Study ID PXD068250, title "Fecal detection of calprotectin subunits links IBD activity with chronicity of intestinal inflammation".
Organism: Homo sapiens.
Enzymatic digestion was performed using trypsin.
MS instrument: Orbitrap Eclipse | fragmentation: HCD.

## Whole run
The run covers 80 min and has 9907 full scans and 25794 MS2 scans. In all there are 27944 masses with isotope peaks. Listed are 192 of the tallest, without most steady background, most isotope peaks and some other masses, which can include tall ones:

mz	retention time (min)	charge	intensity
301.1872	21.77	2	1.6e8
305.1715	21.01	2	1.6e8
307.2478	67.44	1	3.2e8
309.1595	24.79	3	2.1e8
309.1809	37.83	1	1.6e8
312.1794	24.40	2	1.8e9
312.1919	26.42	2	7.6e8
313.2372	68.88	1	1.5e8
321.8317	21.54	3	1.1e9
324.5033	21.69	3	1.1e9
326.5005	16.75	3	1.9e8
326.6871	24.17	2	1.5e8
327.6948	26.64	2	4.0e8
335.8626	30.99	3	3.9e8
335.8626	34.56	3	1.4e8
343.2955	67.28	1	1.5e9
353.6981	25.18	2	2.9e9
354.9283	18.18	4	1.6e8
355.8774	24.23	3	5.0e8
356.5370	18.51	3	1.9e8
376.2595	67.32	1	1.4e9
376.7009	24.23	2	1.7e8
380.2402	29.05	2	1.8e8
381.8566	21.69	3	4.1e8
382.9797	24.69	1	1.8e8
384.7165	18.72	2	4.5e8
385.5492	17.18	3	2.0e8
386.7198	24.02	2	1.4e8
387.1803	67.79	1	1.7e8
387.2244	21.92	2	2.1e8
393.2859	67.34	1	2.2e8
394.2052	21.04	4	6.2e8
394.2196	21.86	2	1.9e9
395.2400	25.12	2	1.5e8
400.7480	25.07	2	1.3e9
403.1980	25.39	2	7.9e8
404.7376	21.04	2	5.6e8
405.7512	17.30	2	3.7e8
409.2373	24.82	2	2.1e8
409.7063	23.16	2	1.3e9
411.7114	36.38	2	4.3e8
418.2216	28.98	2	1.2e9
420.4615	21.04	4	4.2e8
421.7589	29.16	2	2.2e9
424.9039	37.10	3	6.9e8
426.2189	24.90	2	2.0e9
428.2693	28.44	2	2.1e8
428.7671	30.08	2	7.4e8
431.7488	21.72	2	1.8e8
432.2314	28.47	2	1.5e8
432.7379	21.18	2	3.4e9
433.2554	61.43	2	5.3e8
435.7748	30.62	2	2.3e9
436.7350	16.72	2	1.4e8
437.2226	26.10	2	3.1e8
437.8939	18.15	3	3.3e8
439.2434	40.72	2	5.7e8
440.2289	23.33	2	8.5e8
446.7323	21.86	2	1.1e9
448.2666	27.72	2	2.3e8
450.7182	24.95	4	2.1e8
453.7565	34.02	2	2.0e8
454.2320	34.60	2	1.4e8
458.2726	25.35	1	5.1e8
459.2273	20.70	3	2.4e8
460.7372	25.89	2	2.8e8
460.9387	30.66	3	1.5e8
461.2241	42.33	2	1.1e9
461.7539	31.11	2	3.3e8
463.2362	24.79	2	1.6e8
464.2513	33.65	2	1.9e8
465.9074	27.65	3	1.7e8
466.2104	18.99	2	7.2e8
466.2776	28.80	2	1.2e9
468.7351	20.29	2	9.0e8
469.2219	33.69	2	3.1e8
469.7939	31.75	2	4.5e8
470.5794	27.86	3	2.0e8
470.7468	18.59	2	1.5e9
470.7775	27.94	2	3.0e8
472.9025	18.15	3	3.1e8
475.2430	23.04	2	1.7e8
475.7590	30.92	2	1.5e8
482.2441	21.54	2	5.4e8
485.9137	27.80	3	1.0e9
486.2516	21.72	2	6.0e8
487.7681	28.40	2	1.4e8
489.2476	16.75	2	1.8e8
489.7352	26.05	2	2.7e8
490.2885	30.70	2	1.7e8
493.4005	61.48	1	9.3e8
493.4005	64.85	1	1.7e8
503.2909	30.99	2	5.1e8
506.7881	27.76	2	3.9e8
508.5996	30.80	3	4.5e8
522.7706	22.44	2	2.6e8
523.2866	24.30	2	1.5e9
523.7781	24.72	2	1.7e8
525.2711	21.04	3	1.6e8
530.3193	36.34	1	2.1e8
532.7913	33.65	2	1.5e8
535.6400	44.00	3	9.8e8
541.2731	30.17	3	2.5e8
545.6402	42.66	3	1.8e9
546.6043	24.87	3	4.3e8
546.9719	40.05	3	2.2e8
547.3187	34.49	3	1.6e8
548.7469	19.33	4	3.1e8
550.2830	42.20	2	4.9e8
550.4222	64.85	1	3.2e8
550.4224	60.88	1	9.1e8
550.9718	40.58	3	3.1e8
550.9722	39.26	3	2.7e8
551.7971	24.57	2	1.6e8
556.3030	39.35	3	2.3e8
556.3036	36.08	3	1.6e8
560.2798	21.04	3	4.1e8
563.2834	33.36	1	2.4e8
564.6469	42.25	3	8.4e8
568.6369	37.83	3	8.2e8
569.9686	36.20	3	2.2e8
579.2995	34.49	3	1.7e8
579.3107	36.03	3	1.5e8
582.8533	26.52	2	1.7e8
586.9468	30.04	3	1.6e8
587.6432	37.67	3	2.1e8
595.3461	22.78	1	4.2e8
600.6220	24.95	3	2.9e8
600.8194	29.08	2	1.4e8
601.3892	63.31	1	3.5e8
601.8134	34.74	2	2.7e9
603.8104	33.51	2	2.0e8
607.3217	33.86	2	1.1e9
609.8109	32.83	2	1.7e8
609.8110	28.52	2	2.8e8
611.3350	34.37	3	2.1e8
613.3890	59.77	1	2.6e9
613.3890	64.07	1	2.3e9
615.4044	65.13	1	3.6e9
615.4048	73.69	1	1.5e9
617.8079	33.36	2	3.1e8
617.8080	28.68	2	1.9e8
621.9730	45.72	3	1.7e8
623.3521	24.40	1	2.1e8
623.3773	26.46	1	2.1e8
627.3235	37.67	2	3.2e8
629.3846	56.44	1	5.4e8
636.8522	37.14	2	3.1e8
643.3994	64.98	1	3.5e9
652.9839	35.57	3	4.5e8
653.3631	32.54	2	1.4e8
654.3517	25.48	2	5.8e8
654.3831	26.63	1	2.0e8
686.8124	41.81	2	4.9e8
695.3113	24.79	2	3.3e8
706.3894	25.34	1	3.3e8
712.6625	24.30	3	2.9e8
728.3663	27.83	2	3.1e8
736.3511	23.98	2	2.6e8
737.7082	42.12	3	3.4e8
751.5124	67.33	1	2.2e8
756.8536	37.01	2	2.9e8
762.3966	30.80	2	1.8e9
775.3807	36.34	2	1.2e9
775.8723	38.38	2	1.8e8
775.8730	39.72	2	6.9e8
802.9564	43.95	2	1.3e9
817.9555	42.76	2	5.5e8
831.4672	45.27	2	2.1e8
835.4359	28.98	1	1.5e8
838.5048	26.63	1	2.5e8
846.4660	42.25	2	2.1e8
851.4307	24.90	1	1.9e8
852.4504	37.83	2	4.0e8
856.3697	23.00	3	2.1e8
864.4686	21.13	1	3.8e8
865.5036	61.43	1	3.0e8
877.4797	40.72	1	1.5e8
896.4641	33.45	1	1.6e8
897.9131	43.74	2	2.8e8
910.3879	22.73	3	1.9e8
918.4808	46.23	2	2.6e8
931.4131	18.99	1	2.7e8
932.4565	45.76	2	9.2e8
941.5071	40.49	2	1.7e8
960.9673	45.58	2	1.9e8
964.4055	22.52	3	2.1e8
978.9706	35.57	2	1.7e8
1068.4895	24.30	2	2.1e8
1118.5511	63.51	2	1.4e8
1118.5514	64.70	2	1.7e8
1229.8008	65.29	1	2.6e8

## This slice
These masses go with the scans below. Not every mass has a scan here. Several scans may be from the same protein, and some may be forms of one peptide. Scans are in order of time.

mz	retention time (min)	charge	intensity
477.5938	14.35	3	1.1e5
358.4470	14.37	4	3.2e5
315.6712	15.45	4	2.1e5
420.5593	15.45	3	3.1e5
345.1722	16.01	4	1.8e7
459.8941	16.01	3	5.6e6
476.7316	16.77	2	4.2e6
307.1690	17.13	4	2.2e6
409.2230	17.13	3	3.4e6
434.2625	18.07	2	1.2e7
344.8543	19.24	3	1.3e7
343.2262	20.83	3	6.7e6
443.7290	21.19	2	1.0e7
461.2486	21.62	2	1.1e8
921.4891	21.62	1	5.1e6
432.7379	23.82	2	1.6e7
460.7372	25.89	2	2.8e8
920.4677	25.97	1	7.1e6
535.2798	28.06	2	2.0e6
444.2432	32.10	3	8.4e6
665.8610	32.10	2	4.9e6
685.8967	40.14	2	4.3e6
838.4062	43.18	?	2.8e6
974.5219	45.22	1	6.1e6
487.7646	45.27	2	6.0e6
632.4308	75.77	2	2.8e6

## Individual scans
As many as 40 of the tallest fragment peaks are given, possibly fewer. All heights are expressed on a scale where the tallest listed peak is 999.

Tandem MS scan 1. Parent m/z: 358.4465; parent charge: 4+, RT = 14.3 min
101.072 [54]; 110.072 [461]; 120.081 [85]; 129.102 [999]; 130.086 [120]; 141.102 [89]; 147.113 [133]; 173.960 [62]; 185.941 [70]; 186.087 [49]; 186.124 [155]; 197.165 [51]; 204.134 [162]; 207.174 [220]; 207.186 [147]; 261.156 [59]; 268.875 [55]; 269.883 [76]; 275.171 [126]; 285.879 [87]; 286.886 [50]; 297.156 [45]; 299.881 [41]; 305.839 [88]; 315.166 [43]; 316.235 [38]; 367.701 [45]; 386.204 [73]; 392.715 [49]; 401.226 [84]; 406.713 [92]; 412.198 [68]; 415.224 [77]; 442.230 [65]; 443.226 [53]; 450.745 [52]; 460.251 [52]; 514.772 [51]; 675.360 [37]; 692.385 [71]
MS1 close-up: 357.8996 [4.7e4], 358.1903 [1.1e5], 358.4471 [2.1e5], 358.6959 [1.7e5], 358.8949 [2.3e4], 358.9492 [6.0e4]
Suggested sequence: KLGQGAHHAAGQAGK
Confidence in the match: 0.99
Protein: Suprabasin (SBSN, Q6UWP8)
Annotation: 101.072 = immonium Q; 110.072 = immonium H; 129.102 = y1-18; 130.086 = y1-17; 141.102 = b3-18^2+; 147.113 = y1; 186.124 = y2-18; 204.134 = y2; 275.171 = y3; 386.204 = b12^3+; 406.713 = b8-17^2+; 415.224 = b8^2+; 442.230 = b9-17^2+; 443.226 = y5-17; 450.745 = b9^2+; 460.251 = y5; 514.772 = b11^2+; 675.360 = b7-17; 692.385 = b7

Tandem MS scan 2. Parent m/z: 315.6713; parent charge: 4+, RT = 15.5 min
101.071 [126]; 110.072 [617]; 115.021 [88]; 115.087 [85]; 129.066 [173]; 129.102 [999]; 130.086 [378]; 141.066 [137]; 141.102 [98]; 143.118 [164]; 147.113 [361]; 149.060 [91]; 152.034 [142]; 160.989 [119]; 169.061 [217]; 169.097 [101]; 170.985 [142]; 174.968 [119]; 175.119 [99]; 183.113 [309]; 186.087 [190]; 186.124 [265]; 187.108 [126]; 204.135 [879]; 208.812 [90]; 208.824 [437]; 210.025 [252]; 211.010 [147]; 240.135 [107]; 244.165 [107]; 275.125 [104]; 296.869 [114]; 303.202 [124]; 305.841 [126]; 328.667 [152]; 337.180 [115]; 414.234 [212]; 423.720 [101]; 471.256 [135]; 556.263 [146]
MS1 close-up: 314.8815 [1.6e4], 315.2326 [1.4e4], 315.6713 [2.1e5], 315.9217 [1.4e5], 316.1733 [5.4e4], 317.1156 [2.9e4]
Suggested sequence: GQGIHHAAGQVGK
Confidence in the match: 0.90
Protein: Suprabasin (SBSN, Q6UWP8)
Annotation: 101.071 = immonium Q; 110.072 = immonium H; 129.102 = y1-18; 130.086 = y1-17; 147.113 = y1; 169.061 = b2-17; 186.087 = b2; 186.124 = y2-18; 187.108 = y2-17; 204.135 = y2; 303.202 = y3; 414.234 = y4-17; 471.256 = y5-17

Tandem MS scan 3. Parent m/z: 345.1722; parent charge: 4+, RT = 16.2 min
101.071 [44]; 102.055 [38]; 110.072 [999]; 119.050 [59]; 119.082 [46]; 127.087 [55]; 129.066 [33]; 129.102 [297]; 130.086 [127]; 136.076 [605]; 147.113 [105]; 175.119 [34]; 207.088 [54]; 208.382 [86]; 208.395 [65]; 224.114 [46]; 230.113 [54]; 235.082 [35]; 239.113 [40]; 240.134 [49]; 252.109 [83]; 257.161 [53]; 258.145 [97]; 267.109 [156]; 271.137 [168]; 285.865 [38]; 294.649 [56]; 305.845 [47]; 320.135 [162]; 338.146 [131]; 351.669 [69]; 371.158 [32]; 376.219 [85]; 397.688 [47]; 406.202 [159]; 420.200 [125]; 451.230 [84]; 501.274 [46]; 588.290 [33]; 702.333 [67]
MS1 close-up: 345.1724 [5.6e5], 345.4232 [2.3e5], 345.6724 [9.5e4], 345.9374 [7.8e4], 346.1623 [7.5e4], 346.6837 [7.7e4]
Suggested sequence: HEALHNHYTQK
Confidence in the match: 0.99
Annotation: 101.071 = immonium Q; 102.055 = immonium E; 110.072 = immonium H; 129.102 = y1-18; 130.086 = y1-17; 136.076 = immonium Y; 147.113 = y1; 224.114 = HN-28 internal; 230.113 = TQ internal; 239.113 = a2; 252.109 = HN internal; 257.161 = y2-18; 258.145 = y2-17; 267.109 = b2; 294.649 = b5^2+; 320.135 = b3-18; 338.146 = b3; 351.669 = b6^2+; 376.219 = y3; 420.200 = b7^2+; 451.230 = b4; 588.290 = b5; 702.333 = b6

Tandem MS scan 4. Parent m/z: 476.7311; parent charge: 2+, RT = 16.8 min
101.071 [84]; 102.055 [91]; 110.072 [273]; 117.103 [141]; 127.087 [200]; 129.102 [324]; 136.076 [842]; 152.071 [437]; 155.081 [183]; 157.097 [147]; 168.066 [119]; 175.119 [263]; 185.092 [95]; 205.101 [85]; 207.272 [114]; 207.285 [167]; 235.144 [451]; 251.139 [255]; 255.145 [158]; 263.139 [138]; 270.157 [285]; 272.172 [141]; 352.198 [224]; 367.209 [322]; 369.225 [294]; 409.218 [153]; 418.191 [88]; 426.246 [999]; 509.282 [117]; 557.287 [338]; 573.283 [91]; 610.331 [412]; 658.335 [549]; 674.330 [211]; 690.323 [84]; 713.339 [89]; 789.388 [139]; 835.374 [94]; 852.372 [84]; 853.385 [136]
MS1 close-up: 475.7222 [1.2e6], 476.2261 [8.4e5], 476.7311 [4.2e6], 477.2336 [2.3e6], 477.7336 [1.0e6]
Suggested sequence: unknown

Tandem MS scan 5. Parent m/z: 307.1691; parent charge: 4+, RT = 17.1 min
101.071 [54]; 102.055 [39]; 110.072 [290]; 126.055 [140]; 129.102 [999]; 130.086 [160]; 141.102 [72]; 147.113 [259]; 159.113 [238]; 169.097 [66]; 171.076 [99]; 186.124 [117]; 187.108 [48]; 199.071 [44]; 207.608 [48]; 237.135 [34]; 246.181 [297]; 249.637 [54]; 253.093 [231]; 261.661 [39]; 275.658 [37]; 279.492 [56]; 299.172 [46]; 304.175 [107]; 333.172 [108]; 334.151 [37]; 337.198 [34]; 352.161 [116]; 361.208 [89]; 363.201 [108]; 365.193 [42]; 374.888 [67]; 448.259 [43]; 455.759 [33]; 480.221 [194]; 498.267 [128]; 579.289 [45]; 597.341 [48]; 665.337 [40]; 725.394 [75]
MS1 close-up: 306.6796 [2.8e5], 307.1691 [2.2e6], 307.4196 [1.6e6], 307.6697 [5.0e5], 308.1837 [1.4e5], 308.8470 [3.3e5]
Suggested sequence: ESVGKGAVHDVK
Confidence in the match: 0.99
Protein: Dermcidin (DCD, P81605), a common contaminant
Annotation: 102.055 = a1; 110.072 = immonium H; 129.102 = y1-18; 130.086 = y1-17; 147.113 = y1; 199.071 = b2-18; 246.181 = y2; 249.637 = y4^2+; 299.172 = y5^2+; 304.175 = y9^3+; 337.198 = y10^3+; 352.161 = VHD internal; 361.208 = y3; 363.201 = y7^2+; 365.193 = GAVH internal; 455.759 = y9^2+; 498.267 = y4; 597.341 = y5; 725.394 = y7

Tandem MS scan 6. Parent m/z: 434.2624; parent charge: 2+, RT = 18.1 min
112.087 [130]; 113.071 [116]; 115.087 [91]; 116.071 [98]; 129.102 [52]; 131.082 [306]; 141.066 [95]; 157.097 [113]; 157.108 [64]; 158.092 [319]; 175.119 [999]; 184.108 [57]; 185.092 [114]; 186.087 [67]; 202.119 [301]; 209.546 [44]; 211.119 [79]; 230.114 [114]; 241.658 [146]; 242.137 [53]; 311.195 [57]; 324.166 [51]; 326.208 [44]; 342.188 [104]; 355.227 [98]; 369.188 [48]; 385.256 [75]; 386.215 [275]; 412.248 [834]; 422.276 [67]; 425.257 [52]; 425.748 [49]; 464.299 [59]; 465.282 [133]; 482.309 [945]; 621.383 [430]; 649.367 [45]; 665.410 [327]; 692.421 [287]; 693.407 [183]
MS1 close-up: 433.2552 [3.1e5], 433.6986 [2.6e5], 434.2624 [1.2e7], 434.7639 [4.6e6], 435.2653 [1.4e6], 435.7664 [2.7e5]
Suggested sequence: (+57.02)-TARPPLR
Confidence in the match: 0.90
Annotation: 112.087 = immonium R-17; 131.082 = a1; 157.108 = y1-18; 158.092 = y1-17; 175.119 = y1; 202.119 = a2; 230.114 = b2; 241.658 = y4^2+; 242.137 = b4^2+; 311.195 = y5-17^2+; 355.227 = y6^2+; 369.188 = b3-17; 385.256 = y3; 386.215 = b3; 425.257 = precursor-18^2+; 425.748 = precursor-17^2+; 464.299 = y4-18; 465.282 = y4-17; 482.309 = y4; 621.383 = y5-17; 665.410 = a6; 692.421 = y6-17; 693.407 = b6

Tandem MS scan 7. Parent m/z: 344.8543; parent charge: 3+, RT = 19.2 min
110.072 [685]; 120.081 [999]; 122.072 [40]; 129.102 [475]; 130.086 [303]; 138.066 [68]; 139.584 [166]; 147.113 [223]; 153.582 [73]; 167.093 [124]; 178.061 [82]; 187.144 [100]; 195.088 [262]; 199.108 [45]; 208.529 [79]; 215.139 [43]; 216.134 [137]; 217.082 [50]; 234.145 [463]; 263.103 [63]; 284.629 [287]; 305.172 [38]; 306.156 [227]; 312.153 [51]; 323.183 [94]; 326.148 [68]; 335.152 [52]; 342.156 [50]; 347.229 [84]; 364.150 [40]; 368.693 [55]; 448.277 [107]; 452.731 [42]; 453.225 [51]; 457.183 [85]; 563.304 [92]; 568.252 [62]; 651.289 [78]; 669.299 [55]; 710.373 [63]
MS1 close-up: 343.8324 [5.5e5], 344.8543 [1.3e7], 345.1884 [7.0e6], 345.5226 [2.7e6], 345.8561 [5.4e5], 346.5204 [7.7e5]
Suggested sequence: KGHFDTLSK
Confidence in the match: 0.99
Protein: Protein S100-A12 (S100A12, P80511)
Annotation: 110.072 = immonium H; 120.081 = immonium F; 129.102 = y1-18; 130.086 = y1-17; 147.113 = y1; 153.582 = b3-17^2+; 167.093 = GH-28 internal; 187.144 = TL-28 internal; 195.088 = GH internal; 215.139 = TL internal; 216.134 = y2-18; 217.082 = DT internal; 234.145 = y2; 263.103 = FD internal; 284.629 = b5-17^2+; 305.172 = b3-18; 306.156 = b3-17; 323.183 = b3; 335.152 = b6-17^2+; 342.156 = GHF internal; 347.229 = y3; 364.150 = FDT internal; 448.277 = y4; 452.731 = y8^2+; 453.225 = b4-17; 457.183 = GHFD internal; 563.304 = y5; 568.252 = b5-17; 669.299 = b6-17; 710.373 = y6

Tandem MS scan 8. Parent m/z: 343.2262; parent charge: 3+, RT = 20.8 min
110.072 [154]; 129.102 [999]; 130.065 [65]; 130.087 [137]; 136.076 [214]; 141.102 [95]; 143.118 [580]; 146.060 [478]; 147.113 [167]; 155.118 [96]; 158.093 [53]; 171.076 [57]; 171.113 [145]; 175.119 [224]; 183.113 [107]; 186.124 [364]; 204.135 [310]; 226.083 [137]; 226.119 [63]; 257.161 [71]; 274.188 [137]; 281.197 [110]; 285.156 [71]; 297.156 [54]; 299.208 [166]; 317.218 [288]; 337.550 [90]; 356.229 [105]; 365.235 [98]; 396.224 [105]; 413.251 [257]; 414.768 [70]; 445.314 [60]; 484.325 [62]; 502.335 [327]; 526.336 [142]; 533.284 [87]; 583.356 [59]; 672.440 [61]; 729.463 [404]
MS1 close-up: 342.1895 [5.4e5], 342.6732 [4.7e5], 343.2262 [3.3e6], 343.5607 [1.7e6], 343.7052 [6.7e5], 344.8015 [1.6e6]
Suggested sequence: KAVGGLGKLGK
Confidence in the match: 0.99
Protein: Dermcidin (DCD, P81605), a common contaminant
Annotation: 129.102 = y1-18; 130.087 = y1-17; 141.102 = b3-18^2+; 143.118 = AV-28 internal; 147.113 = y1; 171.113 = AV internal; 183.113 = b2-17; 186.124 = y2-18; 204.135 = y2; 281.197 = b3-18; 285.156 = AVGG internal; 299.208 = b3; 317.218 = y3; 337.550 = precursor-17^3+; 356.229 = b4; 365.235 = y8^2+; 396.224 = b5-17; 413.251 = b5; 414.768 = y9^2+; 445.314 = y4; 502.335 = y5; 526.336 = b6; 583.356 = b7; 672.440 = y7; 729.463 = y8

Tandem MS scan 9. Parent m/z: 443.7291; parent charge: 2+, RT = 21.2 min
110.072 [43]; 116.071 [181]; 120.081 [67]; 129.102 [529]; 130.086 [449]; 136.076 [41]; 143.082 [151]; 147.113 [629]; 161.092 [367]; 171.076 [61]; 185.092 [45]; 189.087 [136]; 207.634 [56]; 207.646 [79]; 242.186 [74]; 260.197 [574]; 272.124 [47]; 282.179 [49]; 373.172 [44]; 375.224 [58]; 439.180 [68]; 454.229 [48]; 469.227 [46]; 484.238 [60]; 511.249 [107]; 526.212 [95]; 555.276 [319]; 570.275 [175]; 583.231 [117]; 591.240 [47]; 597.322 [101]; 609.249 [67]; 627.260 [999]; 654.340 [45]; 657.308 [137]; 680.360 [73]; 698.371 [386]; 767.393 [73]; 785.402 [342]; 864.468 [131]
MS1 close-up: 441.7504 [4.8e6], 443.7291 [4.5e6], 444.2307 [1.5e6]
Suggested sequence: TSTTVDLK with a sodium ion in place of a proton (+21.982 Da) (unlocalised)
Confidence in the match: 0.90
Annotation: 129.102 = y1-18; 130.086 = y1-17; 147.113 = y1; 161.092 = a2; 171.076 = b2-18; 189.087 = b2; 242.186 = y2-18; 260.197 = y2; 272.124 = b3-18; 373.172 = b4-18; 439.180 = TTVD(+21.98) internal; 597.322 = y5; 609.249 = b6-18; 627.260 = b6; 680.360 = y6-18; 698.371 = y6; 767.393 = y7-18; 785.402 = y7

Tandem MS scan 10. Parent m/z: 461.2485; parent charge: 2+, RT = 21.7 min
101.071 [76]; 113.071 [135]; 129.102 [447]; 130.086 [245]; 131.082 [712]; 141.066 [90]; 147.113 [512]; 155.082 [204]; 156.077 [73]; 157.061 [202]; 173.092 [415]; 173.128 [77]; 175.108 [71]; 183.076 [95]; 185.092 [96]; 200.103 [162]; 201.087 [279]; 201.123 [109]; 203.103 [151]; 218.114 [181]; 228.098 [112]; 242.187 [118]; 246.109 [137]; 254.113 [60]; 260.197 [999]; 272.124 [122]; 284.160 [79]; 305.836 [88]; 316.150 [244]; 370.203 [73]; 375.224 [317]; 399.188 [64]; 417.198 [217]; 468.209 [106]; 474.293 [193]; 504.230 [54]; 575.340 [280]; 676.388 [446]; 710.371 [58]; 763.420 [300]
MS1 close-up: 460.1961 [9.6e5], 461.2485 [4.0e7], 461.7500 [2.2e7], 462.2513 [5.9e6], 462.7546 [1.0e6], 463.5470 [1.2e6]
Suggested sequence: (+57.02)-TSTTVDLK
Confidence in the match: 0.85
Not ruled out: none of these (0.15)
Annotation: 129.102 = y1-18; 130.086 = y1-17; 131.082 = a1; 147.113 = y1; 173.128 = TV-28 internal; 175.108 = TT-28 internal; 185.092 = TT-18 internal; 201.123 = TV internal; 203.103 = TT internal; 218.114 = a2; 228.098 = b2-18; 242.187 = y2-18; 246.109 = b2; 260.197 = y2; 316.150 = TVD internal; 375.224 = y3; 417.198 = TTVD internal; 474.293 = y4; 575.340 = y5; 676.388 = y6; 763.420 = y7

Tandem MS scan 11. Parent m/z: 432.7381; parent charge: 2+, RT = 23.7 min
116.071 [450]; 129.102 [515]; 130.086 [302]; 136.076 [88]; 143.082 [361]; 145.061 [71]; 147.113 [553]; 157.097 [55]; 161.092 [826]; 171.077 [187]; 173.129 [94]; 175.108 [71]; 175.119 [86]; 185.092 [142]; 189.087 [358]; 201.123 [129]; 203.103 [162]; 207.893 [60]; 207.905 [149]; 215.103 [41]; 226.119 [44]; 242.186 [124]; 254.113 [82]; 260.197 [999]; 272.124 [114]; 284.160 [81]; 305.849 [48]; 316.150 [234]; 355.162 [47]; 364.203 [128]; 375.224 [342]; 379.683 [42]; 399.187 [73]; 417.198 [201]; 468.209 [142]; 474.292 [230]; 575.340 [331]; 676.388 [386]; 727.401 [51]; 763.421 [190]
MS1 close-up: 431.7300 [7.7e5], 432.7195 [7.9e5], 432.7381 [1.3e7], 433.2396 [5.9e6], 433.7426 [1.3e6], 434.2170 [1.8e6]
Against scan 10, this peptide measures about 57.02 Da lighter. Shared peaks include that scan's y1, y2, y3, y4, y5, y6 and y7. Shifted by that mass: scan 10's b2 to 189.087.
Suggested sequence: TSTTVDLK
Confidence in the match: 0.99
Annotation: 129.102 = y1-18; 130.086 = y1-17; 147.113 = y1; 161.092 = a2; 171.077 = b2-18; 173.129 = TV-28 internal; 175.108 = TT-28 internal; 185.092 = TT-18 internal; 189.087 = b2; 201.123 = TV internal; 203.103 = TT internal; 215.103 = VD internal; 242.186 = y2-18; 260.197 = y2; 272.124 = b3-18; 316.150 = TVD internal; 375.224 = y3; 417.198 = TTVD internal; 474.292 = y4; 575.340 = y5; 676.388 = y6; 763.421 = y7

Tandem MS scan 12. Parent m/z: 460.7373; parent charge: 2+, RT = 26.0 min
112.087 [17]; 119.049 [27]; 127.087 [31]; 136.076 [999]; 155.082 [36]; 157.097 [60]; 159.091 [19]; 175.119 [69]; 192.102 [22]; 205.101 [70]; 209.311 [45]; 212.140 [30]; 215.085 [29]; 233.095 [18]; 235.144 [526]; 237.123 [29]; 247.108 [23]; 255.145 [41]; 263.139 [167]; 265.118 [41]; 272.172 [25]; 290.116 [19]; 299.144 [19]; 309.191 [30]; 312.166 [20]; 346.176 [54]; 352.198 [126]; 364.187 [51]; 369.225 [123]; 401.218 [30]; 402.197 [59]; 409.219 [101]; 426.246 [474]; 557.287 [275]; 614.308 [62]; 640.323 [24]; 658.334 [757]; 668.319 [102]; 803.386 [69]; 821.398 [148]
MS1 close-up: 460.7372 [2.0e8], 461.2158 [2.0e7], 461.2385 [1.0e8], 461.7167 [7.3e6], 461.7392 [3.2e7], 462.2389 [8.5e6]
Suggested sequence: VYTMGPPR
Confidence in the match: 0.99
Annotation: 112.087 = immonium R-17; 127.087 = GP-28 internal; 136.076 = immonium Y; 155.082 = GP internal; 175.119 = y1; 205.101 = TM-28 internal; 215.085 = TM-18 internal; 233.095 = TM internal; 235.144 = a2; 237.123 = YT-28 internal; 247.108 = YT-18 internal; 255.145 = y2-17; 263.139 = b2; 265.118 = YT internal; 272.172 = y2; 290.116 = TMG internal; 346.176 = b3-18; 352.198 = y3-17; 364.187 = b3; 369.225 = y3; 402.197 = y7-18^2+; 409.219 = y4-17; 426.246 = y4; 557.287 = y5; 640.323 = y6-18; 658.334 = y6; 803.386 = y7-18; 821.398 = y7

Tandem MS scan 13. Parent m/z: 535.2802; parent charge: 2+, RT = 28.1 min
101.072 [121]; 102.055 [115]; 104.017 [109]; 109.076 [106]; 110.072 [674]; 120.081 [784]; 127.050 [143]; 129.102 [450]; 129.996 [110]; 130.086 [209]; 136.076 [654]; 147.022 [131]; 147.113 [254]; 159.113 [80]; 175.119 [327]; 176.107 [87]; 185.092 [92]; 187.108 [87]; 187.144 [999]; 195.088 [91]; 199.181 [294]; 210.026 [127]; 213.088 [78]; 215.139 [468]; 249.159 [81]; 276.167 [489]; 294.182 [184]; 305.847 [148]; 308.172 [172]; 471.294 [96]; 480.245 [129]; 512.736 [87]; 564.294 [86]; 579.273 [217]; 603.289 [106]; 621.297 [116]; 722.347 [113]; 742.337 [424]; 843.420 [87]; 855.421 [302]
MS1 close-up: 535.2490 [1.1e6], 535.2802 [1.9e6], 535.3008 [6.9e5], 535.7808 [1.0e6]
Suggested sequence: TLIYSTN(+0.98)TR
Confidence in the match: 0.98
Protein: Immunoglobulin lambda variable 8-61 (IGLV8-61, A0A075B6I0)
Annotation: 136.076 = immonium Y; 175.119 = y1; 187.144 = a2; 215.139 = b2; 276.167 = y2; 579.273 = y5; 742.337 = y6; 855.421 = y7

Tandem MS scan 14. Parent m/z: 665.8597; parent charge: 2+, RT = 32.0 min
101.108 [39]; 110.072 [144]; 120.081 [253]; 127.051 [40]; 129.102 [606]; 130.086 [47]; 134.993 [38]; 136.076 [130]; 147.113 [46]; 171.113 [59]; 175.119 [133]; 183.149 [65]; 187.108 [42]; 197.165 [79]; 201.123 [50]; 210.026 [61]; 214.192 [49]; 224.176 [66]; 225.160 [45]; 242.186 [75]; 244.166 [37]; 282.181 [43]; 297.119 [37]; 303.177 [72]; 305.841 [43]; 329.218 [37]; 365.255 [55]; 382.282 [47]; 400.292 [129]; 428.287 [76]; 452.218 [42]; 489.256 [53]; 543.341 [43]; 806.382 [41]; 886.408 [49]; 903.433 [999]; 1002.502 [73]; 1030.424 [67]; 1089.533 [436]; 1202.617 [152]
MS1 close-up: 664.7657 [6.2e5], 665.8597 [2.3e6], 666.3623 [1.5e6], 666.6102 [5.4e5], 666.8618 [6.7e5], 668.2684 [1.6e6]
Suggested sequence: KLSVPTSEWQR
Confidence in the match: 0.99
Annotation: 101.108 = a1; 175.119 = y1; 187.108 = SV internal; 201.123 = LS internal; 214.192 = a2; 224.176 = b2-18; 225.160 = b2-17; 242.186 = b2; 303.177 = y2; 329.218 = b3; 400.292 = a4; 428.287 = b4; 452.218 = y7^2+; 489.256 = y3; 806.382 = y6; 886.408 = y7-17; 903.433 = y7; 1002.502 = y8; 1089.533 = y9; 1202.617 = y10

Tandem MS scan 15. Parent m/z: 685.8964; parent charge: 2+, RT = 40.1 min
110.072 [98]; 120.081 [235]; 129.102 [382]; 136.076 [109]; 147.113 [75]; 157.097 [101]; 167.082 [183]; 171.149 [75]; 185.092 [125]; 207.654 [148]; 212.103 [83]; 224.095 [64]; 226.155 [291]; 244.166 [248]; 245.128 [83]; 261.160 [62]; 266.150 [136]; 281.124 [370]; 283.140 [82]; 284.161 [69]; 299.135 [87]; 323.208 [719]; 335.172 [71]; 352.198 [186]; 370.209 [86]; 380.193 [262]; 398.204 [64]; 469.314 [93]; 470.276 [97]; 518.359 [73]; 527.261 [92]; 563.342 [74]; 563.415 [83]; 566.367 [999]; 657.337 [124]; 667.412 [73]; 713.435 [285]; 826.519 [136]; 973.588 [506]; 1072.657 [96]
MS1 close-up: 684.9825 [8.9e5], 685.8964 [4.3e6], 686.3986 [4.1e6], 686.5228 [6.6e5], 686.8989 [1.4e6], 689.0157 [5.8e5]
Suggested sequence: GGPSVFIFPPKPK
Confidence in the match: 0.50
Not ruled out: GGPSVFLFPPKPK (0.50)
Mass alone cannot separate the I and L versions.
Annotation for the first candidate: 120.081 = immonium F; 129.102 = y1-18; 147.113 = y1; 157.097 = PS-28 internal; 167.082 = PS-18 internal; 185.092 = PS internal; 212.103 = b3; 226.155 = y2-18; 244.166 = y2; 245.128 = FP internal; 261.160 = FI internal; 266.150 = PSV-18 internal; 281.124 = b4-18; 284.161 = PSV internal; 299.135 = b4; 323.208 = PPK internal; 370.209 = a5; 380.193 = b5-18; 398.204 = b5; 469.314 = y4; 470.276 = FPPK internal; 527.261 = b6-18; 566.367 = y5; 713.435 = y6; 826.519 = y7; 973.588 = y8; 1072.657 = y9

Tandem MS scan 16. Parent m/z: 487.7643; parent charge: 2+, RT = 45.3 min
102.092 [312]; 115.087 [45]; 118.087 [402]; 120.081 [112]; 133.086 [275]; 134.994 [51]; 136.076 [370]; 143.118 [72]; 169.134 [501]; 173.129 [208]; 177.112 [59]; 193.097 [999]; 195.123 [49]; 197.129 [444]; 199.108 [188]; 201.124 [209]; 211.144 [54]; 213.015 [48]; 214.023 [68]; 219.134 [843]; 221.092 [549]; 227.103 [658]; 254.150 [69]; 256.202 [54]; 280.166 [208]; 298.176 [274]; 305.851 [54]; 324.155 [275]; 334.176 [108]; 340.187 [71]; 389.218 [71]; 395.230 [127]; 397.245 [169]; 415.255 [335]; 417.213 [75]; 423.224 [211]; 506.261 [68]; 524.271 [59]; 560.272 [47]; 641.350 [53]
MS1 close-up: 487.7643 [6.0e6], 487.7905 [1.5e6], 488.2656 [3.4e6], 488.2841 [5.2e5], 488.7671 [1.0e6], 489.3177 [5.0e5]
Suggested sequence: GYLPEPVTV
Confidence in the match: 0.99
Annotation: 118.087 = y1; 136.076 = immonium Y; 169.134 = PV-28 internal; 193.097 = a2; 197.129 = PV internal; 199.108 = PE-28 internal; 201.124 = y2-18; 211.144 = LP internal; 219.134 = y2; 221.092 = b2; 227.103 = PE internal; 280.166 = PVT-18 internal; 298.176 = PVT internal; 324.155 = PEP internal; 334.176 = b3; 340.187 = LPE internal; 397.245 = y4-18; 415.255 = y4; 423.224 = PEPV internal; 524.271 = PEPVT internal; 560.272 = b5; 641.350 = y6

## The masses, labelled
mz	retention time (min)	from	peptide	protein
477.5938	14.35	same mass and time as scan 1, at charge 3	KLGQGAHHAAGQAGK	SBSN
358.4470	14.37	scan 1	KLGQGAHHAAGQAGK	SBSN
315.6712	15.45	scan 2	GQGIHHAAGQVGK	SBSN
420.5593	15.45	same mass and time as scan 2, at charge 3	GQGIHHAAGQVGK	SBSN
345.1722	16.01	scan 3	HEALHNHYTQK	-
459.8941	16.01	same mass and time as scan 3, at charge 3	HEALHNHYTQK	-
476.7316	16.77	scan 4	unknown	-
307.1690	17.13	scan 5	ESVGKGAVHDVK	DCD, a contaminant
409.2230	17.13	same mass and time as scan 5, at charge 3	ESVGKGAVHDVK	DCD, a contaminant
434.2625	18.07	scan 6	(+57.02)-TARPPLR	-
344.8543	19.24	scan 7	KGHFDTLSK	S100A12
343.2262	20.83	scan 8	KAVGGLGKLGK	DCD, a contaminant
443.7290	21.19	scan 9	TSTTVDLK with a sodium ion in place of a proton (+21.982 Da) (unlocalised)	-
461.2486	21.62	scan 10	(+57.02)-TSTTVDLK	-
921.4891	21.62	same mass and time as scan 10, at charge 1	(+57.02)-TSTTVDLK	-
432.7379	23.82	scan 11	TSTTVDLK	-
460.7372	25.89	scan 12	VYTMGPPR	-
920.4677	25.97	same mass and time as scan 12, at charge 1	VYTMGPPR	-
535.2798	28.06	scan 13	TLIYSTN(+0.98)TR	IGLV8-61
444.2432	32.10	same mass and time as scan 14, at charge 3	KLSVPTSEWQR	-
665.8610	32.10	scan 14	KLSVPTSEWQR	-
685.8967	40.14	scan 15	GGPSVFIFPPKPK (I or L uncertain)	-
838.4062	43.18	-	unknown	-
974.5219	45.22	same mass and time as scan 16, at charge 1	GYLPEPVTV	-
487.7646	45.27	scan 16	GYLPEPVTV	-
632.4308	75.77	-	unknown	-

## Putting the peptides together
- Scans 1 and 2: 2 peptides of Suprabasin (SBSN, Q6UWP8). These scans cover residues 225-237 and 511-525 of its 590 residues.
- Scans 5 and 8: 2 peptides of Dermcidin (DCD, P81605), a common contaminant. These scans cover residues 75-85 and 92-103 of its 110 residues.